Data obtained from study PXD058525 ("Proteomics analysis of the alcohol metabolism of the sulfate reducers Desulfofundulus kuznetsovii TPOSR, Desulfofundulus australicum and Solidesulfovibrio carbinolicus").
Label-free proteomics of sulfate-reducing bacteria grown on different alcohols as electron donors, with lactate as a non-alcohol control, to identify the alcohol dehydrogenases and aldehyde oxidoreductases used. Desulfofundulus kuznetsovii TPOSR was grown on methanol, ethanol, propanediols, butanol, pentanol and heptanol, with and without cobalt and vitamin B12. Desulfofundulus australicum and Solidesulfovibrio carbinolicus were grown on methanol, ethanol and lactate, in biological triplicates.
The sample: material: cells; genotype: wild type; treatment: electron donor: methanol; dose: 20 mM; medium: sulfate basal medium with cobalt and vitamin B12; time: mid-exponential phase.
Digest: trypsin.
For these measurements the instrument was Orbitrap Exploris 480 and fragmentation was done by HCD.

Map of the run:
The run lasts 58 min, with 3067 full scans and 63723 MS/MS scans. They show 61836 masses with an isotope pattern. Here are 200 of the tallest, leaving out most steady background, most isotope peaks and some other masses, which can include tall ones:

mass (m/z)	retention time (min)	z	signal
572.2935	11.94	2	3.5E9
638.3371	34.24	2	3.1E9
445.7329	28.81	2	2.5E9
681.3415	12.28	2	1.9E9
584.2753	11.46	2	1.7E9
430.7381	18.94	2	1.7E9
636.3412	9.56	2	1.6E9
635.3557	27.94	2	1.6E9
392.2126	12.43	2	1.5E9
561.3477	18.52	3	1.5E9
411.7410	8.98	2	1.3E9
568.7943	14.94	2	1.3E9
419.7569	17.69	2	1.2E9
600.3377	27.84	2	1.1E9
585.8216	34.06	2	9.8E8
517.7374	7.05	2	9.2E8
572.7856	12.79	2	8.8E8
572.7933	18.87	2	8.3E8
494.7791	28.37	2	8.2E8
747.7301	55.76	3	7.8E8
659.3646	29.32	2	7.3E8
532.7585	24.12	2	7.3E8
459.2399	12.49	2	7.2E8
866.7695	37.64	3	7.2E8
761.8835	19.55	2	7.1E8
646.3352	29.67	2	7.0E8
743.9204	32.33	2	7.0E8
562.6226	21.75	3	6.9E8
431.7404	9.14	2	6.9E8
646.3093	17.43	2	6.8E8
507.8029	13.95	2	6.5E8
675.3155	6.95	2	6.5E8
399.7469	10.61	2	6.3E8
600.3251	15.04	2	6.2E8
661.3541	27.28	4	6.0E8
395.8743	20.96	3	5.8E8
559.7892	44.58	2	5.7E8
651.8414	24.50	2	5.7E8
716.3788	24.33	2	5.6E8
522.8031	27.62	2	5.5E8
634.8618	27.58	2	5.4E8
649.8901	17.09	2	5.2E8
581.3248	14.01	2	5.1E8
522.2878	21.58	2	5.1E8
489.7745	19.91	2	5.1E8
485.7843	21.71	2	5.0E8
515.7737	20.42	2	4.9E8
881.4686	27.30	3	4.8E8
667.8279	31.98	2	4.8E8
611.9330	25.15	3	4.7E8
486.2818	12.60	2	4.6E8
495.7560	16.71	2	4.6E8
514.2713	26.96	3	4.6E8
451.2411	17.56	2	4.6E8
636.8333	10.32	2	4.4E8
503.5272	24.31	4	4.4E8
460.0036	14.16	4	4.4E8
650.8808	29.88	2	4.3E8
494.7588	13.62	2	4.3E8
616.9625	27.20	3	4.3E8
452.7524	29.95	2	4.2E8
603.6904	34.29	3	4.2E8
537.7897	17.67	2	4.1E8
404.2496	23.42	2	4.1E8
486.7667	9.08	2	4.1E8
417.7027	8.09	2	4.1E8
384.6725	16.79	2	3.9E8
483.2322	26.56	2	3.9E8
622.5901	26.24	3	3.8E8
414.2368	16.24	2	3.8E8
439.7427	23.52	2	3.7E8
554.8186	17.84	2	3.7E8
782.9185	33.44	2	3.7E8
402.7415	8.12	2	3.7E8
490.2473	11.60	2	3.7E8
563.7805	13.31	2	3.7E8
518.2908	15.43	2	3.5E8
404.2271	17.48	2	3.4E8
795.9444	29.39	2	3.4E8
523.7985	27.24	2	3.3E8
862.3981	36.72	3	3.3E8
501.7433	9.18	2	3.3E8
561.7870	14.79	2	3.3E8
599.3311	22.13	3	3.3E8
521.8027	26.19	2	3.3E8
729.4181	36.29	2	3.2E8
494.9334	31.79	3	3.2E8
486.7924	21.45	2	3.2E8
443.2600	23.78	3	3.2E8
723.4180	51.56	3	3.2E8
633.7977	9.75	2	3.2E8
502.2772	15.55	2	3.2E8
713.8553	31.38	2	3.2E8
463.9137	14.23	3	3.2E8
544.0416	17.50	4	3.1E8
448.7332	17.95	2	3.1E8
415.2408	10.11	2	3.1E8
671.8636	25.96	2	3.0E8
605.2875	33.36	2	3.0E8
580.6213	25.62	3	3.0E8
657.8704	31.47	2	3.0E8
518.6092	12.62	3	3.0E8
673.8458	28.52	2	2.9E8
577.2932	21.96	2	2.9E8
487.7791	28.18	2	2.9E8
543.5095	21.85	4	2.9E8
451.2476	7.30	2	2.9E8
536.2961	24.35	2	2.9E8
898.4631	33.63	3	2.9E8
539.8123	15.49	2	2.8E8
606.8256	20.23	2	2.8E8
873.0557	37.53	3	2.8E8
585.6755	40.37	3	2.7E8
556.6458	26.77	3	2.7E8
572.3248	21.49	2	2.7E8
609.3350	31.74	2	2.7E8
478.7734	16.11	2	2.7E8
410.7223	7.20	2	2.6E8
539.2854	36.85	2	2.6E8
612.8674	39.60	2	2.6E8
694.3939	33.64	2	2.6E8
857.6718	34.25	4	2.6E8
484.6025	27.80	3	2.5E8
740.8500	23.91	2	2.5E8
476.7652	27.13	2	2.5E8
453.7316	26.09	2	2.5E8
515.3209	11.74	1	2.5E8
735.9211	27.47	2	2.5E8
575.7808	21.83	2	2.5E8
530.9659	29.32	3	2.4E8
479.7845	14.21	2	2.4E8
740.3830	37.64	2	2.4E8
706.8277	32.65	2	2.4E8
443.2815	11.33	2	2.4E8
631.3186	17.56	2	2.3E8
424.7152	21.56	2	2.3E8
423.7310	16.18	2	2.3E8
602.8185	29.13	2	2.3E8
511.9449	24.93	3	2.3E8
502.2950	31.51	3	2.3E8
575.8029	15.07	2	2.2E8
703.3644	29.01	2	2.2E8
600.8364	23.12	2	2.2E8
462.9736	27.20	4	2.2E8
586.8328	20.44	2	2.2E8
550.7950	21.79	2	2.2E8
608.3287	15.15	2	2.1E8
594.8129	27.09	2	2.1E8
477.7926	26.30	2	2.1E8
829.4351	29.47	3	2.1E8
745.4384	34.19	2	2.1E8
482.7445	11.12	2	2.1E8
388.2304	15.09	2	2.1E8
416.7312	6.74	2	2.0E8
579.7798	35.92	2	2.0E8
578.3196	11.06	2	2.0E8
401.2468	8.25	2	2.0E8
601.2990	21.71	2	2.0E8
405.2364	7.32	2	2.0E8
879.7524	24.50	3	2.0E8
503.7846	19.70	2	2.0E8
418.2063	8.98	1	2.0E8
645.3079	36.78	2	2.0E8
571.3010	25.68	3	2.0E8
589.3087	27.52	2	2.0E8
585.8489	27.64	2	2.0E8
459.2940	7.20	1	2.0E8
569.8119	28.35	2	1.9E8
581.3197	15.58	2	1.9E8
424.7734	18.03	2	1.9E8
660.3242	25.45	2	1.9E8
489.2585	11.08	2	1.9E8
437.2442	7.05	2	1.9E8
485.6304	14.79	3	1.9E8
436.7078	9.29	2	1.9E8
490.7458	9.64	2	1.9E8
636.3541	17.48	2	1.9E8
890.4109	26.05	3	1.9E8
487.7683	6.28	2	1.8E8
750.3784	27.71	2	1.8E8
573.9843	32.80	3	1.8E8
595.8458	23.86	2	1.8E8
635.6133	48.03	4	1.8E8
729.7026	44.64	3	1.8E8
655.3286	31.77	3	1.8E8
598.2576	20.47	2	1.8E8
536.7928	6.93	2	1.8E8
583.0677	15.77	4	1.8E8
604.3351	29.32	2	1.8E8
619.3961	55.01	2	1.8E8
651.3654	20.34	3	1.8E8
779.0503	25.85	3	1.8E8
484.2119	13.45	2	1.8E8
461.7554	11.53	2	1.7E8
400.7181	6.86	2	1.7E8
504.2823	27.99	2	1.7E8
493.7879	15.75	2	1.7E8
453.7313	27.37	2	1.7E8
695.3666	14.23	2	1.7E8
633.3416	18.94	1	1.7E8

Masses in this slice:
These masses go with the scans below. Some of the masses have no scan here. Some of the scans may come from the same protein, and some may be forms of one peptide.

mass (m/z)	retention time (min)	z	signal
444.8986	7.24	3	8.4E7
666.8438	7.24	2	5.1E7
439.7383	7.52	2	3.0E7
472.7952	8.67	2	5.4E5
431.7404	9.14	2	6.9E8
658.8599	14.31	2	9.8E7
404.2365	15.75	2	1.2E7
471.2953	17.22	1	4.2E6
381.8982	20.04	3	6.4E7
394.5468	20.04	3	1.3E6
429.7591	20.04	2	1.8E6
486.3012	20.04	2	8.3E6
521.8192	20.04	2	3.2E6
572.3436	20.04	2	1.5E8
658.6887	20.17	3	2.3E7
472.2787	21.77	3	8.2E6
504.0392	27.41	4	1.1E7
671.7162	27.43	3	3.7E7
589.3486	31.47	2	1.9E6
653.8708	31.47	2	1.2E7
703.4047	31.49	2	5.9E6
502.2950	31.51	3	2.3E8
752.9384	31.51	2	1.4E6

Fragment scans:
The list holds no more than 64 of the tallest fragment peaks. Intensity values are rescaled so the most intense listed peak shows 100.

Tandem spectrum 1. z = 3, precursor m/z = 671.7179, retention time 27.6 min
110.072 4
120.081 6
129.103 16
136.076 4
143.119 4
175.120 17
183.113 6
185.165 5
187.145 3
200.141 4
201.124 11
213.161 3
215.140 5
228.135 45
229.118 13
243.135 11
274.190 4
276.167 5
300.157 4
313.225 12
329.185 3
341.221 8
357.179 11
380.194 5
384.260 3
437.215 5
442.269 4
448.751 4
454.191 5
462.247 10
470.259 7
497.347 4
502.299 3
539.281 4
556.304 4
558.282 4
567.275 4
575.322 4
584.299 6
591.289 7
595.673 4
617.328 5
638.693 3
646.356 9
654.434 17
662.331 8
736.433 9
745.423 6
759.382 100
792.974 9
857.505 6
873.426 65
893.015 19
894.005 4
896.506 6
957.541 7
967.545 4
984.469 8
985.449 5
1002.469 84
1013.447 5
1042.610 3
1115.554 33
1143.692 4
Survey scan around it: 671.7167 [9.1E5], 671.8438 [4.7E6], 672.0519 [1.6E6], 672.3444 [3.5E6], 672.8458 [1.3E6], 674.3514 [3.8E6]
Putative peptide: VEAELAEKTAILKDVEVR 99%
Source protein: Uncharacterized protein (C3Y92_17685, A0A4P6HQB5, Solidesulfovibrio carbinolicus)
Explained peaks: y1 (175.120) | a2 (201.124) | b2 (229.118) | y4-NH3++ (243.135) | y2 (274.190) | b3 (300.157) | y4 (502.299) | y5 (617.328) | y17+++ (638.693) | y13++ (736.433) | y6 (745.423) | y14++ (792.974) | y15++ (857.505) | y16++ (893.015) | y17++ (957.541) | y9 (1042.610) | y10 (1143.692)
Further peaks fit a co-eluting peptide: AGVIENPAEWTR/2 at m/z 671.85, with b3 (228.135) | y2 (276.167) | b4 (341.221) | y3 (462.247) | y4 (591.289) | y5 (662.331) | y6 (759.382) | y7 (873.426) | y8 (1002.469) | y9 (1115.554)

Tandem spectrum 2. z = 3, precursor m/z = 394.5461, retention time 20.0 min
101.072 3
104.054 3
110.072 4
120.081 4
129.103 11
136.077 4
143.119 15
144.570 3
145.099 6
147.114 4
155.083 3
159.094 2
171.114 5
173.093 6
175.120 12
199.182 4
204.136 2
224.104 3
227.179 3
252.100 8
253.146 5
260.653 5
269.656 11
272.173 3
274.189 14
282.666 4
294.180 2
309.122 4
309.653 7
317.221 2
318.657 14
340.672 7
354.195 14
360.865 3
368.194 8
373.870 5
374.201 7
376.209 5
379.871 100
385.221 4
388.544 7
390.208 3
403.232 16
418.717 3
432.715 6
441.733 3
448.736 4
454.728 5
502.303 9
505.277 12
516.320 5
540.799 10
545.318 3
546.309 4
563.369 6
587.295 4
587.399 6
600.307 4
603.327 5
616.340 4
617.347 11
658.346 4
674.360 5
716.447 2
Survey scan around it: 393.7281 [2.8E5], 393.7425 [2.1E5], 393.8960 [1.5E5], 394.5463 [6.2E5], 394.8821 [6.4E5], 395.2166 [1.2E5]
Against scan 1, this peptide measures about 831.52 Da lighter. Recurring here: scan 1's y1, y2 and y4.
Putative peptide: TAILKDVEVR with a calcium ion in place of two protons (+37.947 Da); the site is not settled 90%
Source protein: Uncharacterized protein (C3Y92_17685, A0A4P6HQB5, Solidesulfovibrio carbinolicus)
Explained peaks: a2 (145.099) | b2-H2O (155.083) | b2 (173.093) | y1 (175.120) | y2 (274.189) | b6++ (340.672) | y9+++ (360.865) | y3-H2O (385.221) | p-H2O+++ (388.544) | b7++ (390.208) | y3 (403.232) | y7++ (448.736) | b8++ (454.728) | y4 (502.303) | y8++ (505.277) | y9++ (540.799)

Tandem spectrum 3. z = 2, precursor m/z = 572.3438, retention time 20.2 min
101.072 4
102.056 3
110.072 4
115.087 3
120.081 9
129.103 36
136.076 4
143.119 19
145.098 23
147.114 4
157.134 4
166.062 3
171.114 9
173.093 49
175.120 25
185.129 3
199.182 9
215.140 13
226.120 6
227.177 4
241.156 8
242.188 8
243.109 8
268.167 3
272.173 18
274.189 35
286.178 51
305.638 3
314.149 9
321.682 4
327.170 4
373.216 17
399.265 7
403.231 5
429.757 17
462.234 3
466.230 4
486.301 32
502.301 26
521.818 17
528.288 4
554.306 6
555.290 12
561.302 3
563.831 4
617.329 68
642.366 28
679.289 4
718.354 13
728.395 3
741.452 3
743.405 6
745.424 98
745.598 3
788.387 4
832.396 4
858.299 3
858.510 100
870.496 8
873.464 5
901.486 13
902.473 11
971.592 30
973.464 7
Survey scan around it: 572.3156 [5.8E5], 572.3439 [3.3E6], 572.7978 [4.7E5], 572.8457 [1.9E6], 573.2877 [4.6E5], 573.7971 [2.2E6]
Relative to scan 2, the neutral mass is about 37.94 Da lighter. The peaks in common include scan 2's b2, y1, y2, y3 and y4. Moved by the same mass, divided by the ion's charge: that scan's y7++ to 429.757, y8++ to 486.301, y9++ to 521.818.
Putative peptide: TAILKDVEVR 99%
Source protein: Uncharacterized protein (C3Y92_17685, A0A4P6HQB5, Solidesulfovibrio carbinolicus)
Explained peaks: imm E (102.056) | a2 (145.098) | int. AI-CO (157.134) | b2 (173.093) | y1 (175.120) | int. AI (185.129) | int. IL-CO (199.182) | int. IL (227.177) | int. LK (242.188) | b3-H2O (268.167) | y2 (274.189) | b3 (286.178) | y6++ (373.216) | b4 (399.265) | y3 (403.231) | y7++ (429.757) | y8++ (486.301) | y4 (502.301) | y9++ (521.818) | p-NH3++ (563.831) | y5 (617.329) | y6-NH3 (728.395) | b7 (741.452) | y6 (745.424) | y7 (858.510) | b8 (870.496) | y8 (971.592)

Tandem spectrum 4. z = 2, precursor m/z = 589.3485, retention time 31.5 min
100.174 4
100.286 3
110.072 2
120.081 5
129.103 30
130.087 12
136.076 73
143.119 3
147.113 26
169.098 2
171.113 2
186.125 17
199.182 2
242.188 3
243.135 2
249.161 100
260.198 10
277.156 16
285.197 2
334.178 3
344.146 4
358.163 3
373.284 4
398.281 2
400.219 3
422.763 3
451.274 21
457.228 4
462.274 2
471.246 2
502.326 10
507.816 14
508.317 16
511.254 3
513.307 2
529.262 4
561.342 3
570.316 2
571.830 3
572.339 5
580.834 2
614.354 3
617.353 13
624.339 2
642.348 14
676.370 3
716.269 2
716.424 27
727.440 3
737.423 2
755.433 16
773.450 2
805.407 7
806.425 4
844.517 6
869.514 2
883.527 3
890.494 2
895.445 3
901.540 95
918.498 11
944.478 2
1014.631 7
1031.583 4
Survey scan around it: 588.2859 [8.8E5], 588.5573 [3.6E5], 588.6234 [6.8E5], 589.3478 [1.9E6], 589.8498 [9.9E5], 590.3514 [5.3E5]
Putative peptide: YIGKVDELLK 99%
Source protein: Uncharacterized protein (C3Y92_17685, A0A4P6HQB5, Solidesulfovibrio carbinolicus)
Explained peaks: y1-H2O (129.103) | y1-NH3 (130.087) | imm Y (136.076) | int. IG-CO (143.119) | y1 (147.113) | int. IG (171.113) | int. GK (186.125) | y2-H2O (242.188) | int. EL (243.135) | a2 (249.161) | y2 (260.198) | b2 (277.156) | b3 (334.178) | int. VDE (344.146) | int. DEL (358.163) | y3 (373.284) | int. IGKV (398.281) | int. GKVD (400.219) | y7++ (422.763) | y8++ (451.274) | int. VDEL (457.228) | b4 (462.274) | int. DELL (471.246) | y4 (502.326) | y9++ (507.816) | y9++ iso1 (508.317) | b5 (561.342) | p-NH3++ (580.834) | y5 (617.353) | b6 (676.370) | y6 (716.424) | b7 (805.407) | y7 (844.517) | y8-H2O (883.527) | y8 (901.540) | b8 (918.498) | y9 (1014.631) | b9 (1031.583)

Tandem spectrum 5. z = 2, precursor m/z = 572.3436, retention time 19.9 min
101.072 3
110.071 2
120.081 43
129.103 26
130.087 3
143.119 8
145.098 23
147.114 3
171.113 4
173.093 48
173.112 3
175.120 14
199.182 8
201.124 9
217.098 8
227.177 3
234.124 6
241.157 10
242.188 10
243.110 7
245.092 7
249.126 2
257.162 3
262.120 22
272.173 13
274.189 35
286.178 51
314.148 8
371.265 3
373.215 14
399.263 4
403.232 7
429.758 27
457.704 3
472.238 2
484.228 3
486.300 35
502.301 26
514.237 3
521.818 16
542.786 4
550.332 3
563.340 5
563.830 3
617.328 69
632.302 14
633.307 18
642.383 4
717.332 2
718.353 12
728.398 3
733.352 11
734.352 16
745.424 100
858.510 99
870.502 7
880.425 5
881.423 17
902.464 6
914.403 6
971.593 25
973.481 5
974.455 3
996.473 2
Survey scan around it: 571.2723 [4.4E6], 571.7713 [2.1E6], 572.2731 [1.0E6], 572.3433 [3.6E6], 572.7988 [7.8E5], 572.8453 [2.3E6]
Same precursor as scan 3 and at about the same time. The peaks in common include that scan's y5, y6, y6++, y7, y7++, y8, y8++ and y9++.
Putative peptide: TAILKDVEVR 99%
Source protein: Uncharacterized protein (C3Y92_17685, A0A4P6HQB5, Solidesulfovibrio carbinolicus)
Explained peaks: a2 (145.098) | b2 (173.093) | y1 (175.120) | int. IL-CO (199.182) | int. IL (227.177) | int. LK (242.188) | y2-NH3 (257.162) | y2 (274.189) | b3 (286.178) | a4 (371.265) | y6++ (373.215) | b4 (399.263) | y3 (403.232) | y7++ (429.758) | y8++ (486.300) | y4 (502.301) | y9++ (521.818) | p-H2O++ (563.340) | p-NH3++ (563.830) | y5 (617.328) | b6 (642.383) | y6-NH3 (728.398) | y6 (745.424) | y7 (858.510) | b8 (870.502) | y8 (971.593)

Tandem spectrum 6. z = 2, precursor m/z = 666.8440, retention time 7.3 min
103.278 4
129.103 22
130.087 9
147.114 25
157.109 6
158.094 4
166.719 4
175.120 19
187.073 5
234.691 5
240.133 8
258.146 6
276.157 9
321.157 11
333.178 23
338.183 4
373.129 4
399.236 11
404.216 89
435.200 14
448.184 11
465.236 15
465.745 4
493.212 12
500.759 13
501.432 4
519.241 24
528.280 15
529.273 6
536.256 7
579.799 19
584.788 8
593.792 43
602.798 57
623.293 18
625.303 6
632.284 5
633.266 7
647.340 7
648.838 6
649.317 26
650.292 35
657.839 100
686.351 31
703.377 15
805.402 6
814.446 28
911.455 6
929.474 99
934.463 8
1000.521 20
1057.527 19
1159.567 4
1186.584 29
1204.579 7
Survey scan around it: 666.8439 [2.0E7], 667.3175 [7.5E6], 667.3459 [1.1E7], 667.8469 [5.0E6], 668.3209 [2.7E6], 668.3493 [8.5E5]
Putative peptide: RLEESAKDAGEK 99%
Source protein: Uncharacterized protein (C3Y92_17685, A0A4P6HQB5, Solidesulfovibrio carbinolicus)
Explained peaks: y1-H2O (129.103) | y1-NH3 (130.087) | y1 (147.114) | int. DA (187.073) | y2-H2O (258.146) | y2 (276.157) | y3 (333.178) | b3 (399.236) | y4 (404.216) | b8++ (465.236) | b9++ (500.759) | y5 (519.241) | b4 (528.280) | b10++ (529.273) | b11-H2O++ (584.788) | b11++ (593.792) | y6 (647.340) | p-H2O++ (657.839) | b6 (686.351) | y8 (805.402) | b7 (814.446) | b8-H2O (911.455) | b8 (929.474) | y9 (934.463) | b9 (1000.521) | b10 (1057.527) | y11-NH3 (1159.567) | b11 (1186.584)

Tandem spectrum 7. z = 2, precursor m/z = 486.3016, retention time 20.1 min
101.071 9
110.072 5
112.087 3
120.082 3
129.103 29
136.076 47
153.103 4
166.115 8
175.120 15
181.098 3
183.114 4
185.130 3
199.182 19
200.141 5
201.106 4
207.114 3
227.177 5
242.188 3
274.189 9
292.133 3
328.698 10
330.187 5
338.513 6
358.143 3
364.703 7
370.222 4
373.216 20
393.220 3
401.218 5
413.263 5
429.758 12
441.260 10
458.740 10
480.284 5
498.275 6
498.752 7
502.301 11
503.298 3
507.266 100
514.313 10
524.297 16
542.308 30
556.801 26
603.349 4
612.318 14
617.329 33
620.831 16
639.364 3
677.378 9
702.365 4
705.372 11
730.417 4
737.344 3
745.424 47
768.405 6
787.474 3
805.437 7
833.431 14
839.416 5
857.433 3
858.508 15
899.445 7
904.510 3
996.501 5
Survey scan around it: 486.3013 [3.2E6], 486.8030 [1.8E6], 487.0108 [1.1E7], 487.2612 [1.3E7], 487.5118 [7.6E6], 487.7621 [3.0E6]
Against scan 5, this peptide measures about 172.08 Da lighter. The two peak together, so the shorter may have broken off the longer in the ion source. Shared peaks include scan 5's y1, y2, y4, y5, y6, y6++, y7 and y7++. Moved by the same mass: scan 5's b4 to 227.177 (b2 here).
Putative peptide: ILKDVEVR 99%
Source protein: Uncharacterized protein (C3Y92_17685, A0A4P6HQB5, Solidesulfovibrio carbinolicus)
Explained peaks: imm R-NH3 (112.087) | y1 (175.120) | a2 (199.182) | b2 (227.177) | y2 (274.189) | y6-NH3++ (364.703) | y6++ (373.216) | y7++ (429.758) | y4 (502.301) | y5 (617.329) | y6 (745.424) | y7 (858.508)

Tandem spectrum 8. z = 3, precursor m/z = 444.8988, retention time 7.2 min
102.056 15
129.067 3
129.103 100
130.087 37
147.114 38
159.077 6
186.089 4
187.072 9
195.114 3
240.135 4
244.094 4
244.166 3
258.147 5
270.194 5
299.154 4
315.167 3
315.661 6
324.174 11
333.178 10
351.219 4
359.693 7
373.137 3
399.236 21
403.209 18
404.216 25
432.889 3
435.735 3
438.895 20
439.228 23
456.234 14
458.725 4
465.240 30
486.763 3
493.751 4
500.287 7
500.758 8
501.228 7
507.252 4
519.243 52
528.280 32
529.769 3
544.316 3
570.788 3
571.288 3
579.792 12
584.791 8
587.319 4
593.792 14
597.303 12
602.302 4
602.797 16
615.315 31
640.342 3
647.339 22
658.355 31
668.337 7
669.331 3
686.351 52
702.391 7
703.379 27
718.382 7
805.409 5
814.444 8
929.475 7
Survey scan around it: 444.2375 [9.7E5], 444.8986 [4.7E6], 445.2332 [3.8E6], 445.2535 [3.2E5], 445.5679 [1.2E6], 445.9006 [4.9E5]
The same neutral mass as scan 6, at another charge and at about the same time. The peaks in common include that scan's b9++, b11++, y1, y3, y4, y5, y6 and y8.
Putative peptide: RLEESAKDAGEK 99%
Source protein: Uncharacterized protein (C3Y92_17685, A0A4P6HQB5, Solidesulfovibrio carbinolicus)
Explained peaks: imm E (102.056) | int. AG (129.067) | y1-H2O (129.103) | y1-NH3 (130.087) | y1 (147.114) | int. SA (159.077) | int. DA (187.072) | int. DAG (244.094) | y2-H2O (258.147) | b2 (270.194) | b5-H2O++ (299.154) | y3-H2O (315.167) | y6-NH3++ (315.661) | y6++ (324.174) | y3 (333.178) | y7++ (359.693) | int. DAGE (373.137) | b3 (399.236) | y8++ (403.209) | y4 (404.216) | p-H2O+++ (438.895) | p-NH3+++ (439.228) | b8-H2O++ (456.234) | y9-H2O++ (458.725) | b8++ (465.240) | a4 (500.287) | b9++ (500.758) | y5-H2O (501.228) | y5 (519.243) | b4 (528.280) | y11-H2O++ (579.792) | b11-H2O++ (584.791) | a5 (587.319) | b11++ (593.792) | b5-H2O (597.303) | b5 (615.315) | y6 (647.339) | a6 (658.355) | b6-H2O (668.337) | b6 (686.351) | y7 (718.382) | y8 (805.409) | b7 (814.444) | b8 (929.475)

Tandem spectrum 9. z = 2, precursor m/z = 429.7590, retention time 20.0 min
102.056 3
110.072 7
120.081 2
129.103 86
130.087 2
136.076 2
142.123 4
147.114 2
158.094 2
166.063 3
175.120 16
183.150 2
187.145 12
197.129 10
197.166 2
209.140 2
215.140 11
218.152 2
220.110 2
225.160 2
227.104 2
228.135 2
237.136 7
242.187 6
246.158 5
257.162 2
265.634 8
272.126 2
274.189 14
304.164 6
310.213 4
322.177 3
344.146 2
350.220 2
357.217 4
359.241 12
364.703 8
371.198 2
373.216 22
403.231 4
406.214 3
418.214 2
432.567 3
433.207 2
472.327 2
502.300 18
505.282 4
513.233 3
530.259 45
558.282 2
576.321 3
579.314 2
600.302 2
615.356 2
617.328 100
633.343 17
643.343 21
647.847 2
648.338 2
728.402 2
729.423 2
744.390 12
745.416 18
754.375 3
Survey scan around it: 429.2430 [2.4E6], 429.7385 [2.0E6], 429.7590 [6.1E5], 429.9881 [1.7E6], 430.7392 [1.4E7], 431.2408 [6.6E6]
Relative to scan 7, this peptide measures about 113.09 Da lighter. The two peak together, so the shorter may have broken off the longer in the ion source. The peaks in common include that scan's y1, y2, y4, y5 and y6++.
Putative peptide: LKDVEVR 99%
Source protein: Uncharacterized protein (C3Y92_17685, A0A4P6HQB5, Solidesulfovibrio carbinolicus)
Explained peaks: imm E (102.056) | y1-NH3 (158.094) | y1 (175.120) | b2-NH3 (225.160) | b2 (242.187) | y2-NH3 (257.162) | y2 (274.189) | int. DVE (344.146) | b3 (357.217) | y6-NH3++ (364.703) | y6++ (373.216) | y3 (403.231) | y4 (502.300) | y5-NH3 (600.302) | y5 (617.328) | y6-NH3 (728.402)

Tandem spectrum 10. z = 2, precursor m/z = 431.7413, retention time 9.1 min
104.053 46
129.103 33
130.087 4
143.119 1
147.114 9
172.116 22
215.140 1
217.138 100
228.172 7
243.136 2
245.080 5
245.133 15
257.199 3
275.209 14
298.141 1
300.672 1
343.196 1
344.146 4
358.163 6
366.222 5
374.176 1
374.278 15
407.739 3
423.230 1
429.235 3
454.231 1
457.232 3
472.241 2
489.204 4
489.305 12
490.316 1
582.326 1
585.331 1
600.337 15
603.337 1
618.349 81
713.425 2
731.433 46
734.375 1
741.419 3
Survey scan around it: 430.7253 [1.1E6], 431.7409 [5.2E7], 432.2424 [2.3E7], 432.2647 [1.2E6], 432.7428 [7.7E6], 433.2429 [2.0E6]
Putative peptide: MIEDVKK 99%
Source protein: Uncharacterized protein (C3Y92_17685, A0A4P6HQB5, Solidesulfovibrio carbinolicus)
Explained peaks: imm M (104.053) | y1-H2O (129.103) | y1-NH3 (130.087) | y1 (147.114) | int. IE-CO (215.140) | a2 (217.138) | int. VK (228.172) | int. IE (243.136) | int. ED (245.080) | b2 (245.133) | y2-H2O (257.199) | y2 (275.209) | y5-H2O++ (300.672) | int. DVK (343.196) | int. EDV (344.146) | int. IED (358.163) | y6++ (366.222) | b3 (374.176) | y3 (374.278) | p-NH3++ (423.230) | int. IEDV (457.232) | int. EDVK (472.241) | b4 (489.204) | y4 (489.305) | y5-H2O (600.337) | y5 (618.349) | y6-H2O (713.425) | y6 (731.433)

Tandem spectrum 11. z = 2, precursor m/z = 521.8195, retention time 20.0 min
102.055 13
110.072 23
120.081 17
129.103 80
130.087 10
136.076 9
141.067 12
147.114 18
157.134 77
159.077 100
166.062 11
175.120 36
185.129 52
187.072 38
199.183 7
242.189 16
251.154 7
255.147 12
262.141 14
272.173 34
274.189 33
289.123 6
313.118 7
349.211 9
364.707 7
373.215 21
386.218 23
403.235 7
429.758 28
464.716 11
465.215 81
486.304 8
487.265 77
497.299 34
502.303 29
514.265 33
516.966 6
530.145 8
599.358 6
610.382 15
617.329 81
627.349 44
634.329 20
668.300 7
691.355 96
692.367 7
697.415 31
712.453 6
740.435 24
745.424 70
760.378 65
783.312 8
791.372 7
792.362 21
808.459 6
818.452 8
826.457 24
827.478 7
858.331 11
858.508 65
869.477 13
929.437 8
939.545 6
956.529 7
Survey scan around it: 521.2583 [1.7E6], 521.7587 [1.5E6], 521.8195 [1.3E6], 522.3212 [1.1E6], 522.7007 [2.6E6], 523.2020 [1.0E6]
Relative to scan 7, this peptide measures about 71.04 Da heavier. The two peak together, so the shorter may have broken off the longer in the ion source. Shared peaks include that scan's y1, y2, y4, y5, y6, y6++, y7 and y7++.
Putative peptide: AILKDVEVR 99%
Source protein: Uncharacterized protein (C3Y92_17685, A0A4P6HQB5, Solidesulfovibrio carbinolicus)
Explained peaks: imm E (102.055) | a2 (157.134) | y1 (175.120) | b2 (185.129) | y2 (274.189) | y6-NH3++ (364.707) | y6++ (373.215) | y3 (403.235) | y7++ (429.758) | y8++ (486.304) | y4 (502.303) | y5 (617.329) | y6 (745.424) | y7 (858.508)

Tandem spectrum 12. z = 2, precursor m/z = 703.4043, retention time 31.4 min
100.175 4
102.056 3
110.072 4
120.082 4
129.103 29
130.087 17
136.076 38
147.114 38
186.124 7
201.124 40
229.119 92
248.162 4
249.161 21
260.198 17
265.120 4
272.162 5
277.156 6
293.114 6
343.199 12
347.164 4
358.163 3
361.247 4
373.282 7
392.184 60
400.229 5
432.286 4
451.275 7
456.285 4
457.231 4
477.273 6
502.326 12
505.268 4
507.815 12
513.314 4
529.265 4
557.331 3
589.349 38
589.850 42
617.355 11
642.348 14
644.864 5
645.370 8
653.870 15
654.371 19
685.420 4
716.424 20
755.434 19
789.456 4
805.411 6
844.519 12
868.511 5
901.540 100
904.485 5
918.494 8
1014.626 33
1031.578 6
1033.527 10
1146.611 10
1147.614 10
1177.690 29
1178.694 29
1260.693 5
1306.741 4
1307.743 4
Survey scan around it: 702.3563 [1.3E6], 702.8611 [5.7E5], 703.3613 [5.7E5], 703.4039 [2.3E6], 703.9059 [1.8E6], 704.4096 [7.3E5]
Against scan 4, this peptide measures about 228.11 Da heavier. The two peak together, so the shorter may have broken off the longer in the ion source. The peaks in common include scan 4's y4, y5, y6, y7, y8, y8++, y9 and y9++. Shifted by that mass: that scan's b2 to 505.268 (b4 here), b5 to 789.456 (b7 here), b6 to 904.485 (b8 here), b7 to 1033.527 (b9 here), b8 to 1146.611 (b10 here).
Putative peptide: VEYIGKVDELLK 99%
Source protein: Uncharacterized protein (C3Y92_17685, A0A4P6HQB5, Solidesulfovibrio carbinolicus)
Explained peaks: imm E (102.056) | y1-H2O (129.103) | y1-NH3 (130.087) | imm Y (136.076) | y1 (147.114) | int. GK (186.124) | a2 (201.124) | b2 (229.119) | int. YI-CO (249.161) | y2 (260.198) | int. EY-CO (265.120) | int. YI (277.156) | int. EY (293.114) | int. KVD (343.199) | int. DEL (358.163) | y3 (373.282) | b3 (392.184) | y8++ (451.275) | int. VDEL (457.231) | a4 (477.273) | y4 (502.326) | b4 (505.268) | y9++ (507.815) | y10++ (589.349) | y10++ iso1 (589.850) | y5 (617.355) | y11-H2O++ (644.864) | y11-H2O++ iso1 (645.370) | y11++ (653.870) | y11++ iso1 (654.371) | y6 (716.424) | b7 (789.456) | y7 (844.519) | y8 (901.540) | b8 (904.485) | y9 (1014.626) | b9 (1033.527) | b10 (1146.611) | b10 iso1 (1147.614) | y10 (1177.690) | y10 iso1 (1178.694) | y11 (1306.741) | y11 iso1 (1307.743)

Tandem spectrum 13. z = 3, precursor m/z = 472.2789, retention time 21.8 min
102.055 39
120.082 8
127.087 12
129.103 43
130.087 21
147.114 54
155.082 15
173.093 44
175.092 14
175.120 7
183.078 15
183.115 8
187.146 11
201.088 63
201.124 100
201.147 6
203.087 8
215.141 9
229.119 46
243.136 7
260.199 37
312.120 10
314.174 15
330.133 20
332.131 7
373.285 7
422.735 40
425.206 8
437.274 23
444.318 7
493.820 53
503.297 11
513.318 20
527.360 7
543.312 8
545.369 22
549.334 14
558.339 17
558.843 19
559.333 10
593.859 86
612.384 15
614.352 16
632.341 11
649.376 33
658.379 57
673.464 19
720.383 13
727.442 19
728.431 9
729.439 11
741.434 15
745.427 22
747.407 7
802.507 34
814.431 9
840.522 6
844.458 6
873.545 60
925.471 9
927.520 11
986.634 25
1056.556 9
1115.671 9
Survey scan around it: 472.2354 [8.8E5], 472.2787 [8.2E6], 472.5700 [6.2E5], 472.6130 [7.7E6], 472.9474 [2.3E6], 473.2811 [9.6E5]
Compared with scan 1, the neutral mass is about 598.32 Da lighter. Recurring here: that scan's b2. Moved by the same mass, divided by the ion's charge: scan 1's y10 to 545.369 (y5 here), y13++ to 437.274 (y8++ here), y14++ to 493.820 (y9++ here), y15++ to 558.339 (y10++ here), y16++ to 593.859 (y11++ here).
Putative peptide: VEAELAEKTAILK 99%
Source protein: Uncharacterized protein (C3Y92_17685, A0A4P6HQB5, Solidesulfovibrio carbinolicus)
Explained peaks: imm E (102.055) | y1-H2O (129.103) | y1-NH3 (130.087) | y1 (147.114) | int. TA-H2O (155.082) | int. TA (173.093) | int. EA-H2O (183.078) | y3++ (187.146) | int. EA (201.088) | a2 (201.124) | int. EL-CO (215.141) | b2 (229.119) | int. EL (243.136) | y2 (260.199) | int. EAE-H2O (312.120) | int. AEL (314.174) | int. EAE (330.133) | y3 (373.285) | y8++ (437.274) | y4 (444.318) | y9++ (493.820) | y5-H2O (527.360) | y5 (545.369) | y10-H2O++ (549.334) | y10++ (558.339) | y10++ iso1 (558.843) | y11++ (593.859) | y12-H2O++ (649.376) | y12++ (658.379) | y6 (673.464) | y7 (802.507) | y8 (873.545) | y9 (986.634) | y10 (1115.671)
Further peaks fit a co-eluting peptide: AMEVGPLAR/2 at m/z 472.26, with y1 (175.120) | b2 (203.087) | b3 (332.131) | y5 (513.318) | y6 (612.384) | y7 (741.434)

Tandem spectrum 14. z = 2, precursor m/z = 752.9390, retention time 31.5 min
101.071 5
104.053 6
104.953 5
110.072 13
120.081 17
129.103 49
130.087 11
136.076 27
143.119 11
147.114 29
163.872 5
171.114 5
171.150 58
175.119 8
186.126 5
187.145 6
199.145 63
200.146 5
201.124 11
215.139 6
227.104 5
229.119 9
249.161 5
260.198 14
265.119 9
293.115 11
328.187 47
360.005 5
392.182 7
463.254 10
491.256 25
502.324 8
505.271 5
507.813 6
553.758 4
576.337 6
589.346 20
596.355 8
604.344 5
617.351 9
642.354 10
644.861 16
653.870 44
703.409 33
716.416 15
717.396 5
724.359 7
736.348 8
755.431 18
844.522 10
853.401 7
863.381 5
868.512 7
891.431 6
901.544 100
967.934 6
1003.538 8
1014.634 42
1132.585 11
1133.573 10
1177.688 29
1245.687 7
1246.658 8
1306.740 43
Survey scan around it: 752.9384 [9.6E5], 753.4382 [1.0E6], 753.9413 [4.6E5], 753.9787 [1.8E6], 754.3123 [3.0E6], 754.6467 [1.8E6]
Relative to scan 12, the neutral mass is about 99.07 Da heavier. The two peak together, so the shorter may have broken off the longer in the ion source. The peaks in common include scan 12's y7, y8, y9, y9++, y10, y10++, y11 and y11++. Moved by the same mass: scan 12's b2 to 328.187 (b3 here), b3 to 491.256 (b4 here), b4 to 604.344 (b5 here), b8 to 1003.538 (b9 here), b9 to 1132.585 (b10 here).
Putative peptide: VVEYIGKVDELLK 99%
Source protein: Uncharacterized protein (C3Y92_17685, A0A4P6HQB5, Solidesulfovibrio carbinolicus)
Explained peaks: y1-H2O (129.103) | y1-NH3 (130.087) | imm Y (136.076) | int. IG-CO (143.119) | y1 (147.114) | int. IG (171.114) | a2 (171.150) | int. GK (186.126) | b2 (199.145) | b2 iso1 (200.146) | int. VE-CO (201.124) | int. VE (229.119) | y2 (260.198) | int. EY-CO (265.119) | int. EY (293.115) | b3 (328.187) | int. VEY (392.182) | a4 (463.254) | b4 (491.256) | y4 (502.324) | int. VEYI (505.271) | y9++ (507.813) | y10++ (589.346) | b5 (604.344) | y5 (617.351) | y11-H2O++ (644.861) | y11++ (653.870) | y12++ (703.409) | y6 (716.416) | y7 (844.522) | y8 (901.544) | b9 (1003.538) | y9 (1014.634) | b10 (1132.585) | y10 (1177.688) | b11 (1245.687) | y11 (1306.740)

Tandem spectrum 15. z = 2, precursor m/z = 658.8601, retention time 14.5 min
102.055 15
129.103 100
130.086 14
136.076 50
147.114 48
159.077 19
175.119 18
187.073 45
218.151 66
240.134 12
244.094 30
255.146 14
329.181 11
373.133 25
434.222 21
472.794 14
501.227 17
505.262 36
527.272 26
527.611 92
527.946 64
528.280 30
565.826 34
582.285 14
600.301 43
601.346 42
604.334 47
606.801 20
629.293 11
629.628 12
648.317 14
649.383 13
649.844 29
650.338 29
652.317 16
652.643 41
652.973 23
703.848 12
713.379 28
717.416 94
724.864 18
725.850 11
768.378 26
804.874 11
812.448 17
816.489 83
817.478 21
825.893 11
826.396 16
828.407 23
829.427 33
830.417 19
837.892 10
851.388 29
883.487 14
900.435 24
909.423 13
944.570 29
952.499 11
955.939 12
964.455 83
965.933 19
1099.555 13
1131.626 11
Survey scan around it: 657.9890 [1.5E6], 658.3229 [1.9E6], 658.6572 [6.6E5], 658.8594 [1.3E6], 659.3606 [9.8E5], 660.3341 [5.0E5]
Putative peptide: DAGEKVIVASEAK 99%
Source protein: Uncharacterized protein (C3Y92_17685, A0A4P6HQB5, Solidesulfovibrio carbinolicus)
Explained peaks: imm E (102.055) | y1-H2O (129.103) | y1-NH3 (130.086) | y1 (147.114) | a2 (159.077) | b2 (187.073) | y2 (218.151) | b3 (244.094) | y3-H2O (329.181) | b4 (373.133) | y4 (434.222) | y9++ (472.794) | b5 (501.227) | y5 (505.262) | y11++ (565.826) | b6-H2O (582.285) | b6 (600.301) | y12++ (601.346) | y6 (604.334) | p-H2O++ (649.844) | p-NH3++ (650.338) | b7 (713.379) | y7 (717.416) | b8 (812.448) | y8 (816.489) | b9 (883.487) | y9 (944.570) | b10-H2O (952.499) | b11 (1099.555)

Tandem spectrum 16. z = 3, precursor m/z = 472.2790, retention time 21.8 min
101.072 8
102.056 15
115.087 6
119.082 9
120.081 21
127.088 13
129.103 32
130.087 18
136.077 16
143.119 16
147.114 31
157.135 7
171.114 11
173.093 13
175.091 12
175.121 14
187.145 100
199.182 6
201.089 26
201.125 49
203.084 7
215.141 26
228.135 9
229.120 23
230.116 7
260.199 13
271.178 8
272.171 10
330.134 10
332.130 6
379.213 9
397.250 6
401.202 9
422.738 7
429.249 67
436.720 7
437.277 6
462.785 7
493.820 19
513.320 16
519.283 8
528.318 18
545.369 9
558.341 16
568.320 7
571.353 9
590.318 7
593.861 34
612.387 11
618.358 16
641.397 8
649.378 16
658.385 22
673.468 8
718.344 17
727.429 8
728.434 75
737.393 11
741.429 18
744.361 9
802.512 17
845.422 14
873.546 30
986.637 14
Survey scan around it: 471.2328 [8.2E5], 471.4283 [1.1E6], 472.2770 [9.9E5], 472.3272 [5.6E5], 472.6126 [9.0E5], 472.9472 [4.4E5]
Same precursor as scan 13 and at about the same time. Shared peaks include scan 13's y7, y8, y8++, y9, y9++, y10++, y11++ and y12++.
Putative peptide: VEAELAEKTAILK 99%
Source protein: Uncharacterized protein (C3Y92_17685, A0A4P6HQB5, Solidesulfovibrio carbinolicus)
Explained peaks: imm E (102.056) | y1-H2O (129.103) | y1-NH3 (130.087) | y1 (147.114) | y3++ (187.145) | a2 (201.125) | b2 (229.120) | y2 (260.199) | int. EAE (330.134) | y8++ (437.277) | y9++ (493.820) | y5 (545.369) | y10++ (558.341) | y11++ (593.861) | y12-H2O++ (649.378) | y12++ (658.385) | y6 (673.468) | y7 (802.512) | y8 (873.546) | y9 (986.637)
Further peaks fit a co-eluting peptide: AMEVGPLAR/2 at m/z 472.26, with y1 (175.121) | b3 (332.130) | y5 (513.320) | y6 (612.387) | y7 (741.429)

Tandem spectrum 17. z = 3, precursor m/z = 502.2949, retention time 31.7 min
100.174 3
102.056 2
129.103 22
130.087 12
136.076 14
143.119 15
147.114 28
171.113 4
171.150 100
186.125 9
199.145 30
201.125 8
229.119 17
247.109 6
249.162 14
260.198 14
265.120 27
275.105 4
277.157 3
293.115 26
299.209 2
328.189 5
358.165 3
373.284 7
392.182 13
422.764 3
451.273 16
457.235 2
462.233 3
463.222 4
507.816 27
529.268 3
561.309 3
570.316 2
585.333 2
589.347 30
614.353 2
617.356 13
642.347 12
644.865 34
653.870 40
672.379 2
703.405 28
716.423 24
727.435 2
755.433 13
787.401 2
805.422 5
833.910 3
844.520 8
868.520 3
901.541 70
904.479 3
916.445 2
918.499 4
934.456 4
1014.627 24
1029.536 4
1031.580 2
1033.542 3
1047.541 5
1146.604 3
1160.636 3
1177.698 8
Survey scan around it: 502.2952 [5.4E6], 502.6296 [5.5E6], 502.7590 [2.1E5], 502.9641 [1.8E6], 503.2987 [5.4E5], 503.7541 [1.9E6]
The same neutral mass as scan 14, in a different charge state and at about the same time. The peaks in common include scan 14's y7, y8, y9, y9++, y10, y10++, y11++ and y12++.
Putative peptide: VVEYIGKVDELLK 99%
Source protein: Uncharacterized protein (C3Y92_17685, A0A4P6HQB5, Solidesulfovibrio carbinolicus)
Explained peaks: imm E (102.056) | y1-H2O (129.103) | y1-NH3 (130.087) | imm Y (136.076) | int. IG-CO (143.119) | y1 (147.114) | int. IG (171.113) | a2 (171.150) | int. GK (186.125) | b2 (199.145) | int. VE-CO (201.125) | int. VE (229.119) | int. YI-CO (249.162) | y2 (260.198) | int. EY-CO (265.120) | int. EY-H2O (275.105) | int. YI (277.157) | int. EY (293.115) | int. IGK (299.209) | b3 (328.189) | int. DEL (358.165) | y3 (373.284) | int. VEY (392.182) | y7++ (422.764) | y8++ (451.273) | int. VDEL (457.235) | int. EYIG (463.222) | y9++ (507.816) | y10++ (589.347) | y5 (617.356) | y11-H2O++ (644.865) | y11++ (653.870) | y12++ (703.405) | y6 (716.423) | y7 (844.520) | y8 (901.541) | y9 (1014.627) | y10 (1177.698)

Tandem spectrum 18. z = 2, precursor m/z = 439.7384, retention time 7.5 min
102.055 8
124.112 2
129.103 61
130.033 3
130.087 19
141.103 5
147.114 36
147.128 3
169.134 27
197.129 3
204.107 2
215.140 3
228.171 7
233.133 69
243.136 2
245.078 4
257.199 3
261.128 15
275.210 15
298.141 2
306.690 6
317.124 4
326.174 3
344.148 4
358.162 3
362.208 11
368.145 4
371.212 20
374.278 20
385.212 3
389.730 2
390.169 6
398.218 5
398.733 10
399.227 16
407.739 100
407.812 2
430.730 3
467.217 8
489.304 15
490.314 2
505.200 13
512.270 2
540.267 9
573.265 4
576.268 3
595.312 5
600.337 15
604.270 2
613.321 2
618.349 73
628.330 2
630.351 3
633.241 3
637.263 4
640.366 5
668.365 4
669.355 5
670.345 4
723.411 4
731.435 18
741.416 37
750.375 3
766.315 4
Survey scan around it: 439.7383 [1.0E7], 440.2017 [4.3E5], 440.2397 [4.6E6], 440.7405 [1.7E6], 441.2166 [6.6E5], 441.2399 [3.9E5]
Compared with scan 10, the neutral mass is about 15.99 Da heavier. The peaks in common include that scan's y1, y2, y3, y4, y5 and y6. Moved by the same mass: that scan's b2 to 261.128, b3 to 390.169, b4 to 505.200.
Putative peptide: M[Oxidation]IEDVKK 99%
Source protein: Uncharacterized protein (C3Y92_17685, A0A4P6HQB5, Solidesulfovibrio carbinolicus)
Explained peaks: imm E (102.055) | y1-H2O (129.103) | y1-NH3 (130.087) | y1 (147.114) | b2-CH4SO (197.129) | int. IE-CO (215.140) | int. VK (228.171) | a2 (233.133) | int. IE (243.136) | int. ED (245.078) | y2-H2O (257.199) | b2 (261.128) | y2 (275.210) | b3-CH4SO (326.174) | int. EDV (344.148) | int. IED (358.162) | y3 (374.278) | b3 (390.169) | p-CH4SO++ (407.739) | p-H2O++ (430.730) | y4 (489.304) | b4 (505.200) | b5-CH4SO (540.267) | y5-H2O (600.337) | b5 (604.270) | y5 (618.349) | b6-CH4SO (668.365) | y6 (731.435)

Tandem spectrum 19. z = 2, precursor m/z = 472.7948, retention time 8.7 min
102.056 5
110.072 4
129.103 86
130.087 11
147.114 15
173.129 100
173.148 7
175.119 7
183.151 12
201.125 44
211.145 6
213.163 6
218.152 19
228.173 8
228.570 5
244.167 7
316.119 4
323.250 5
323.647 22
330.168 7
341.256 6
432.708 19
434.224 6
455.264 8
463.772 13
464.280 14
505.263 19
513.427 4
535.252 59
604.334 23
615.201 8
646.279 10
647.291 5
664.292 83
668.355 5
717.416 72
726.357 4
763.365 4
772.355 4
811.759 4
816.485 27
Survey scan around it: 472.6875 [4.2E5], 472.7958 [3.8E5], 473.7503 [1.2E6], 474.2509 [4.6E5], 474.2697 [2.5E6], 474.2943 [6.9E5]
Compared with scan 15, this peptide measures about 372.13 Da lighter. Recurring here: scan 15's y1, y2, y4, y5, y6, y7 and y8. Shifted by that mass: that scan's b6 to 228.173 (b2 here), b7 to 341.256 (b3 here).
Putative peptide: KVIVASEAK 99%
Source protein: Uncharacterized protein (C3Y92_17685, A0A4P6HQB5, Solidesulfovibrio carbinolicus)
Explained peaks: imm E (102.056) | y1-H2O (129.103) | y1-NH3 (130.087) | y1 (147.114) | y2-NH3 (201.125) | b2-NH3 (211.145) | y2 (218.152) | b2 (228.173) | b3-H2O (323.250) | y3-NH3 (330.168) | b3 (341.256) | y4 (434.224) | p-NH3++ (464.280) | y5 (505.263) | y6 (604.334) | y7 (717.416) | y8 (816.485)

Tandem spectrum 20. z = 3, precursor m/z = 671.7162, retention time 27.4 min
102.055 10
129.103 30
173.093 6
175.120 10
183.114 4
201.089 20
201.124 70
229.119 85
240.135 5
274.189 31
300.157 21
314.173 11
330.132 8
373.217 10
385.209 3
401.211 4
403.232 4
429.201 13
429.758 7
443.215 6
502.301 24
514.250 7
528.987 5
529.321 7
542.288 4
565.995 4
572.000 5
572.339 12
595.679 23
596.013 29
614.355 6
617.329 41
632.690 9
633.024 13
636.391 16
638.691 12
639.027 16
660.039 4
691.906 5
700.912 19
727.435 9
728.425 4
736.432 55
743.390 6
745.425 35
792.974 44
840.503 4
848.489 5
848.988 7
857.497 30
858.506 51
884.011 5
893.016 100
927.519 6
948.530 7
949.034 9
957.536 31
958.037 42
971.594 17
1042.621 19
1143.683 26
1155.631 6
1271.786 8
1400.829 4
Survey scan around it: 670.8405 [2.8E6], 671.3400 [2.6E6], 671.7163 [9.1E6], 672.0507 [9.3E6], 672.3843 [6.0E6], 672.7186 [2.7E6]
Same precursor as scan 1 and at about the same time. Shared peaks include scan 1's y6, y10, y13++, y14++, y15++, y16++, y17++ and y17+++.
Putative peptide: VEAELAEKTAILKDVEVR 99%
Source protein: Uncharacterized protein (C3Y92_17685, A0A4P6HQB5, Solidesulfovibrio carbinolicus)
Explained peaks: imm E (102.055) | int. TA (173.093) | y1 (175.120) | int. EA (201.089) | a2 (201.124) | b2 (229.119) | y2 (274.189) | b3 (300.157) | int. AEL (314.173) | int. EAE (330.132) | y6++ (373.217) | int. AELA (385.209) | y3 (403.232) | b4 (429.201) | y7++ (429.758) | int. EAEL (443.215) | y4 (502.301) | b5 (542.288) | y15+++ (572.000) | y10++ (572.339) | y16+++ (595.679) | y16+++ iso1 (596.013) | y5 (617.329) | y11++ (636.391) | y17+++ (638.691) | y17+++ iso1 (639.027) | y12-H2O++ (691.906) | y12++ (700.912) | y13++ (736.432) | y6 (745.425) | y14++ (792.974) | y7-H2O (840.503) | y15-H2O++ (848.489) | y15-NH3++ (848.988) | y15++ (857.497) | y7 (858.506) | y16-H2O++ (884.011) | y16++ (893.016) | y17-H2O++ (948.530) | y17-H2O++ iso1 (949.034) | y17++ (957.536) | y17++ iso1 (958.037) | y8 (971.594) | y10 (1143.683) | b11 (1155.631) | y11 (1271.786) | y12 (1400.829)

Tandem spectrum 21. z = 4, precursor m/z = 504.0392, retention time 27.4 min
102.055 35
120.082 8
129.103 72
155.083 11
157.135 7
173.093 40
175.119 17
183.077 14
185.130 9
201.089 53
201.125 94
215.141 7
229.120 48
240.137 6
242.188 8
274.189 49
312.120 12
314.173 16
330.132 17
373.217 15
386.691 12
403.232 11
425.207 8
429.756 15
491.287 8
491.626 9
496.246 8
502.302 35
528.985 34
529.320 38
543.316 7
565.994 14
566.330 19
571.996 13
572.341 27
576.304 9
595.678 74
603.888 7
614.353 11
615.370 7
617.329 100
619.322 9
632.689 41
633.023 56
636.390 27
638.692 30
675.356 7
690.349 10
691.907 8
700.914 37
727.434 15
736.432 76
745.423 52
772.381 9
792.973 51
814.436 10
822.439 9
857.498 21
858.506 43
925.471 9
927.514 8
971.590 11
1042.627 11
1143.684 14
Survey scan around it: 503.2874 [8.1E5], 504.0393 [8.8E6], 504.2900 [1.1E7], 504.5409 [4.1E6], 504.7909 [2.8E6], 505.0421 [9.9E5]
The same neutral mass as scan 20, at another charge and at about the same time. Shared peaks include scan 20's y11++, y12++, y13++, y14++, y15++, y15+++, y16+++ and y17+++.
Putative peptide: VEAELAEKTAILKDVEVR 99%
Source protein: Uncharacterized protein (C3Y92_17685, A0A4P6HQB5, Solidesulfovibrio carbinolicus)
Explained peaks: imm E (102.055) | int. TA-H2O (155.083) | int. LA-CO (157.135) | int. TA (173.093) | y1 (175.119) | int. EA-H2O (183.077) | int. LA (185.130) | int. EA (201.089) | a2 (201.125) | b2 (229.120) | int. LK (242.188) | y2 (274.189) | int. EAE-H2O (312.120) | int. AEL (314.173) | int. EAE (330.132) | y6++ (373.217) | y3 (403.232) | y7++ (429.756) | y13+++ (491.287) | y13+++ iso1 (491.626) | y4 (502.302) | y14+++ (528.985) | y14+++ iso1 (529.320) | y15+++ (571.996) | y10++ (572.341) | y16+++ (595.678) | y5 (617.329) | y11++ (636.390) | y17+++ (638.692) | y12-H2O++ (691.907) | y12++ (700.914) | y13-H2O++ (727.434) | y13++ (736.432) | y6 (745.423) | y14++ (792.973) | y15++ (857.498) | y7 (858.506) | y8 (971.590) | y9 (1042.627) | y10 (1143.684)

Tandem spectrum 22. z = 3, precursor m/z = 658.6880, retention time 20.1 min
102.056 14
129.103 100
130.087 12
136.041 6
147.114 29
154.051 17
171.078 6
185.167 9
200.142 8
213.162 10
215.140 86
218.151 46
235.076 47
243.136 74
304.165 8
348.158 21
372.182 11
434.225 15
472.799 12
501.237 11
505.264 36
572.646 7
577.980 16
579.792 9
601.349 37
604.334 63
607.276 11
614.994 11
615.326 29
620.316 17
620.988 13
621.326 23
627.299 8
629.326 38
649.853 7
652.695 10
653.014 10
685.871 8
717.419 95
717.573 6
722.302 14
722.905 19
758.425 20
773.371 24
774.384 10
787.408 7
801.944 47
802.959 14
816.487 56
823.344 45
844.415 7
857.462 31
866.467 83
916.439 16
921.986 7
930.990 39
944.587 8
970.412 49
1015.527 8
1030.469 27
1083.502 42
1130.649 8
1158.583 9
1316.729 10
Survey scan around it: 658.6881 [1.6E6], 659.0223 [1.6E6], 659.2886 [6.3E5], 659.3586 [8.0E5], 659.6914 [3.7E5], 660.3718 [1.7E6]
Relative to scan 15, this peptide measures about 657.34 Da heavier. The peaks in common include scan 15's y4, y5, y6, y7, y8, y9, y9++ and y12++. Shifted by that mass: scan 15's b2 to 844.415 (b8 here), b4 to 1030.469 (b10 here), b5 to 1158.583 (b11 here).
Putative peptide: LEESAKDAGEKVIVASEAK 99%
Source protein: Uncharacterized protein (C3Y92_17685, A0A4P6HQB5, Solidesulfovibrio carbinolicus)
Explained peaks: imm E (102.056) | y1-H2O (129.103) | y1-NH3 (130.087) | y1 (147.114) | int. VI-CO (185.167) | y2-H2O (200.142) | int. VI (213.162) | a2 (215.140) | y2 (218.151) | b2 (243.136) | b3 (372.182) | y4 (434.225) | y9++ (472.799) | y5 (505.264) | y17+++ (577.980) | b11++ (579.792) | y12++ (601.349) | y6 (604.334) | b12-H2O++ (620.316) | b12++ (629.326) | y13-H2O++ (649.853) | p-H2O+++ (652.695) | p-NH3+++ (653.014) | b13++ (685.871) | y7 (717.419) | y14++ (722.905) | y15++ (758.425) | b7 (773.371) | y16++ (801.944) | y8 (816.487) | b8 (844.415) | y17-H2O++ (857.462) | y17++ (866.467) | y18-H2O++ (921.986) | y18++ (930.990) | y9 (944.587) | b10 (1030.469) | y11 (1130.649) | b11 (1158.583) | y13 (1316.729)

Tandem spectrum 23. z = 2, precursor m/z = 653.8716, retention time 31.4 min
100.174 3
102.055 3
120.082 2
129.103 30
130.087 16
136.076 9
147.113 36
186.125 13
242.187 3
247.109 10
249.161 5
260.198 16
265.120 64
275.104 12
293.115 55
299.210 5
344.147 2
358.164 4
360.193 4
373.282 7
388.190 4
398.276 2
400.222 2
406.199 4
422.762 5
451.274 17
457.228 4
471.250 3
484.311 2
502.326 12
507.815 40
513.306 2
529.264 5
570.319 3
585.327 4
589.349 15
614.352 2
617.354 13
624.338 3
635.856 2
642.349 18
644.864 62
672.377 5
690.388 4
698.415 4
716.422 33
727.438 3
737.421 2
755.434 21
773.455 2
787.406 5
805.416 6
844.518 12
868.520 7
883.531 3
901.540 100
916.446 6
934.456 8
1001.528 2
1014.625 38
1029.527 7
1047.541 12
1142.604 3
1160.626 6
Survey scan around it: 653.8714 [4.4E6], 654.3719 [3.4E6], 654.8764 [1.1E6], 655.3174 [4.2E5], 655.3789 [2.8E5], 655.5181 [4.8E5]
Relative to scan 12, the neutral mass is about 99.07 Da lighter. The two peak together, so the shorter may have broken off the longer in the ion source. Shared peaks include that scan's y5, y6, y7, y8, y8++, y9, y9++ and y10++. Shifted by that mass: scan 12's b3 to 293.115 (b2 here), b4 to 406.199 (b3 here), b7 to 690.388 (b6 here), b8 to 805.416 (b7 here), b9 to 934.456 (b8 here).
Putative peptide: EYIGKVDELLK 99%
Source protein: Uncharacterized protein (C3Y92_17685, A0A4P6HQB5, Solidesulfovibrio carbinolicus)
Explained peaks: a1 (102.055) | y1-H2O (129.103) | y1-NH3 (130.087) | imm Y (136.076) | y1 (147.113) | int. GK (186.125) | y2-H2O (242.187) | y2 (260.198) | a2 (265.120) | b2-H2O (275.104) | b2 (293.115) | int. IGK (299.210) | int. VDE (344.147) | int. DEL (358.164) | y3 (373.282) | b3-H2O (388.190) | int. IGKV (398.276) | int. GKVD (400.222) | b3 (406.199) | y7++ (422.762) | y8++ (451.274) | int. VDEL (457.228) | int. DELL (471.250) | y4-H2O (484.311) | y4 (502.326) | y9++ (507.815) | y10++ (589.349) | y5 (617.354) | p-H2O++ (644.864) | b6-H2O (672.377) | b6 (690.388) | y6-H2O (698.415) | y6 (716.422) | b7-H2O (787.406) | b7 (805.416) | y7 (844.518) | y8-H2O (883.531) | y8 (901.540) | b8-H2O (916.446) | b8 (934.456) | y9 (1014.625) | b9-H2O (1029.527) | b9 (1047.541) | b10-H2O (1142.604) | b10 (1160.626)

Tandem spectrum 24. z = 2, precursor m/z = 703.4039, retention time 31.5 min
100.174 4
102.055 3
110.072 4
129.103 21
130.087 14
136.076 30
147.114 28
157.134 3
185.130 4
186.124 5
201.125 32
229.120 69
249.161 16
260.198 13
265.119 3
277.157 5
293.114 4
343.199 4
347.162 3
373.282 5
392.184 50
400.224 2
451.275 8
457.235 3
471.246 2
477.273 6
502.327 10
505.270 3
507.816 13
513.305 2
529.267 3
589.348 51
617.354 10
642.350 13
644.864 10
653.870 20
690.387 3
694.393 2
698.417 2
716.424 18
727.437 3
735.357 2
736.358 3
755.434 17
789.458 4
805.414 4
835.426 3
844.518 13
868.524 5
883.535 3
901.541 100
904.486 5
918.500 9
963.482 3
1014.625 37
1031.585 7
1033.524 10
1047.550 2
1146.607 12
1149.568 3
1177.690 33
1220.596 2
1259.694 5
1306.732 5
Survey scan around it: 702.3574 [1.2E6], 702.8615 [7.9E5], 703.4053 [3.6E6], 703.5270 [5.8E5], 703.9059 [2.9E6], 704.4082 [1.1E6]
The same precursor as scan 12 and at about the same time. The peaks in common include that scan's y8, y8++, y9, y9++, y10, y10++, y11 and y11++.
Putative peptide: VEYIGKVDELLK 99%
Source protein: Uncharacterized protein (C3Y92_17685, A0A4P6HQB5, Solidesulfovibrio carbinolicus)
Explained peaks: imm E (102.055) | y1-H2O (129.103) | y1-NH3 (130.087) | imm Y (136.076) | y1 (147.114) | int. GK (186.124) | a2 (201.125) | b2 (229.120) | int. YI-CO (249.161) | y2 (260.198) | int. EY-CO (265.119) | int. YI (277.157) | int. EY (293.114) | int. KVD (343.199) | y3 (373.282) | b3 (392.184) | int. GKVD (400.224) | y8++ (451.275) | int. VDEL (457.235) | int. DELL (471.246) | a4 (477.273) | y4 (502.327) | b4 (505.270) | y9++ (507.816) | y10++ (589.348) | y5 (617.354) | y11-H2O++ (644.864) | y11++ (653.870) | b6 (690.387) | p-H2O++ (694.393) | y6-H2O (698.417) | y6 (716.424) | b7 (789.458) | y7 (844.518) | y8-H2O (883.535) | y8 (901.541) | b8 (904.486) | y9 (1014.625) | b9 (1033.524) | b10 (1146.607) | y10 (1177.690) | b11 (1259.694) | y11 (1306.732)

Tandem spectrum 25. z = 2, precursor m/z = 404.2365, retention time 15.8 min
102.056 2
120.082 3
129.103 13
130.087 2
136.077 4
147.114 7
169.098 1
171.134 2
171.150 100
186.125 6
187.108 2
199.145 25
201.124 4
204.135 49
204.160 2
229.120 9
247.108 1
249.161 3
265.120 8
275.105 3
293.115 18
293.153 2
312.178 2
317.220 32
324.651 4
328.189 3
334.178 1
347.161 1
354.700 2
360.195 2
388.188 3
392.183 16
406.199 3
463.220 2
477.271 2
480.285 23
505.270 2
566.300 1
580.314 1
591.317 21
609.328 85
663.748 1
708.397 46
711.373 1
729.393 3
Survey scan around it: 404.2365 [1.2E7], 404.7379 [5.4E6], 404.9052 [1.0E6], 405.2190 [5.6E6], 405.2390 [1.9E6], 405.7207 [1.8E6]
Against scan 17, this peptide measures about 697.40 Da lighter. Recurring here: scan 17's b2, b3 and y1. Shifted by that mass, divided by the ion's charge: that scan's y8 to 204.135 (y2 here), y9 to 317.220 (y3 here), y10 to 480.285 (y4 here), y12++ to 354.700 (y6++ here).
Putative peptide: VVEYIGK 99%
Source protein: Uncharacterized protein (C3Y92_17685, A0A4P6HQB5, Solidesulfovibrio carbinolicus)
Explained peaks: imm E (102.056) | y1-H2O (129.103) | y1-NH3 (130.087) | imm Y (136.077) | y1 (147.114) | a2 (171.150) | y2-H2O (186.125) | y2-NH3 (187.108) | b2 (199.145) | int. VE-CO (201.124) | y2 (204.135) | int. VE (229.120) | int. EY-CO (265.120) | int. EY-H2O (275.105) | int. EY (293.115) | y3 (317.220) | b3 (328.189) | int. YIG (334.178) | y6++ (354.700) | int. EYI-H2O (388.188) | int. VEY (392.183) | int. EYI (406.199) | int. EYIG (463.220) | y4 (480.285) | int. VEYI (505.270) | y5-H2O (591.317) | y5 (609.328) | y6 (708.397)

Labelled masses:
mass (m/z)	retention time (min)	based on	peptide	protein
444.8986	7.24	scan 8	RLEESAKDAGEK	Uncharacterized protein (A0A4P6HQB5)
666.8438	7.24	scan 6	RLEESAKDAGEK	Uncharacterized protein (A0A4P6HQB5)
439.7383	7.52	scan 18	M[Oxidation]IEDVKK	Uncharacterized protein (A0A4P6HQB5)
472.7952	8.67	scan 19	KVIVASEAK	Uncharacterized protein (A0A4P6HQB5)
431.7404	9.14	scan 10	MIEDVKK	Uncharacterized protein (A0A4P6HQB5)
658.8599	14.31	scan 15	DAGEKVIVASEAK	Uncharacterized protein (A0A4P6HQB5)
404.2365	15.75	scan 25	VVEYIGK	Uncharacterized protein (A0A4P6HQB5)
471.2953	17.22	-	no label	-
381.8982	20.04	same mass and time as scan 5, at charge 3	TAILKDVEVR	Uncharacterized protein (A0A4P6HQB5)
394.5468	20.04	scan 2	TAILKDVEVR, carrying a calcium ion in place of two protons (+37.947 Da) at an undetermined site	Uncharacterized protein (A0A4P6HQB5)
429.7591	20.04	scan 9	LKDVEVR	Uncharacterized protein (A0A4P6HQB5)
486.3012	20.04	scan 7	ILKDVEVR	Uncharacterized protein (A0A4P6HQB5)
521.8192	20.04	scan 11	AILKDVEVR	Uncharacterized protein (A0A4P6HQB5)
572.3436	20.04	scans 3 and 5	TAILKDVEVR	Uncharacterized protein (A0A4P6HQB5)
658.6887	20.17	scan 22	LEESAKDAGEKVIVASEAK	Uncharacterized protein (A0A4P6HQB5)
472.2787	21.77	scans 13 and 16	VEAELAEKTAILK	Uncharacterized protein (A0A4P6HQB5)
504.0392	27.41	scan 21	VEAELAEKTAILKDVEVR	Uncharacterized protein (A0A4P6HQB5)
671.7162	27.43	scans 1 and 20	VEAELAEKTAILKDVEVR	Uncharacterized protein (A0A4P6HQB5)
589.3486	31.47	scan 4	YIGKVDELLK	Uncharacterized protein (A0A4P6HQB5)
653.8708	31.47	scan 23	EYIGKVDELLK	Uncharacterized protein (A0A4P6HQB5)
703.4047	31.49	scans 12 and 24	VEYIGKVDELLK	Uncharacterized protein (A0A4P6HQB5)
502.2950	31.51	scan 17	VVEYIGKVDELLK	Uncharacterized protein (A0A4P6HQB5)
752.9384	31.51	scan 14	VVEYIGKVDELLK	Uncharacterized protein (A0A4P6HQB5)

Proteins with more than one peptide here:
- Scans 1, 2, 3, 4, 5, 6, 7, 8, 9, 10, 11, 12, 13, 14, 15, 16, 17, 18, 19, 20, 21, 22, 23, 24 and 25: 16 peptides of Uncharacterized protein (C3Y92_17685, A0A4P6HQB5, Solidesulfovibrio carbinolicus). These scans cover residues 116-133 and 143-182 of its 229 residues.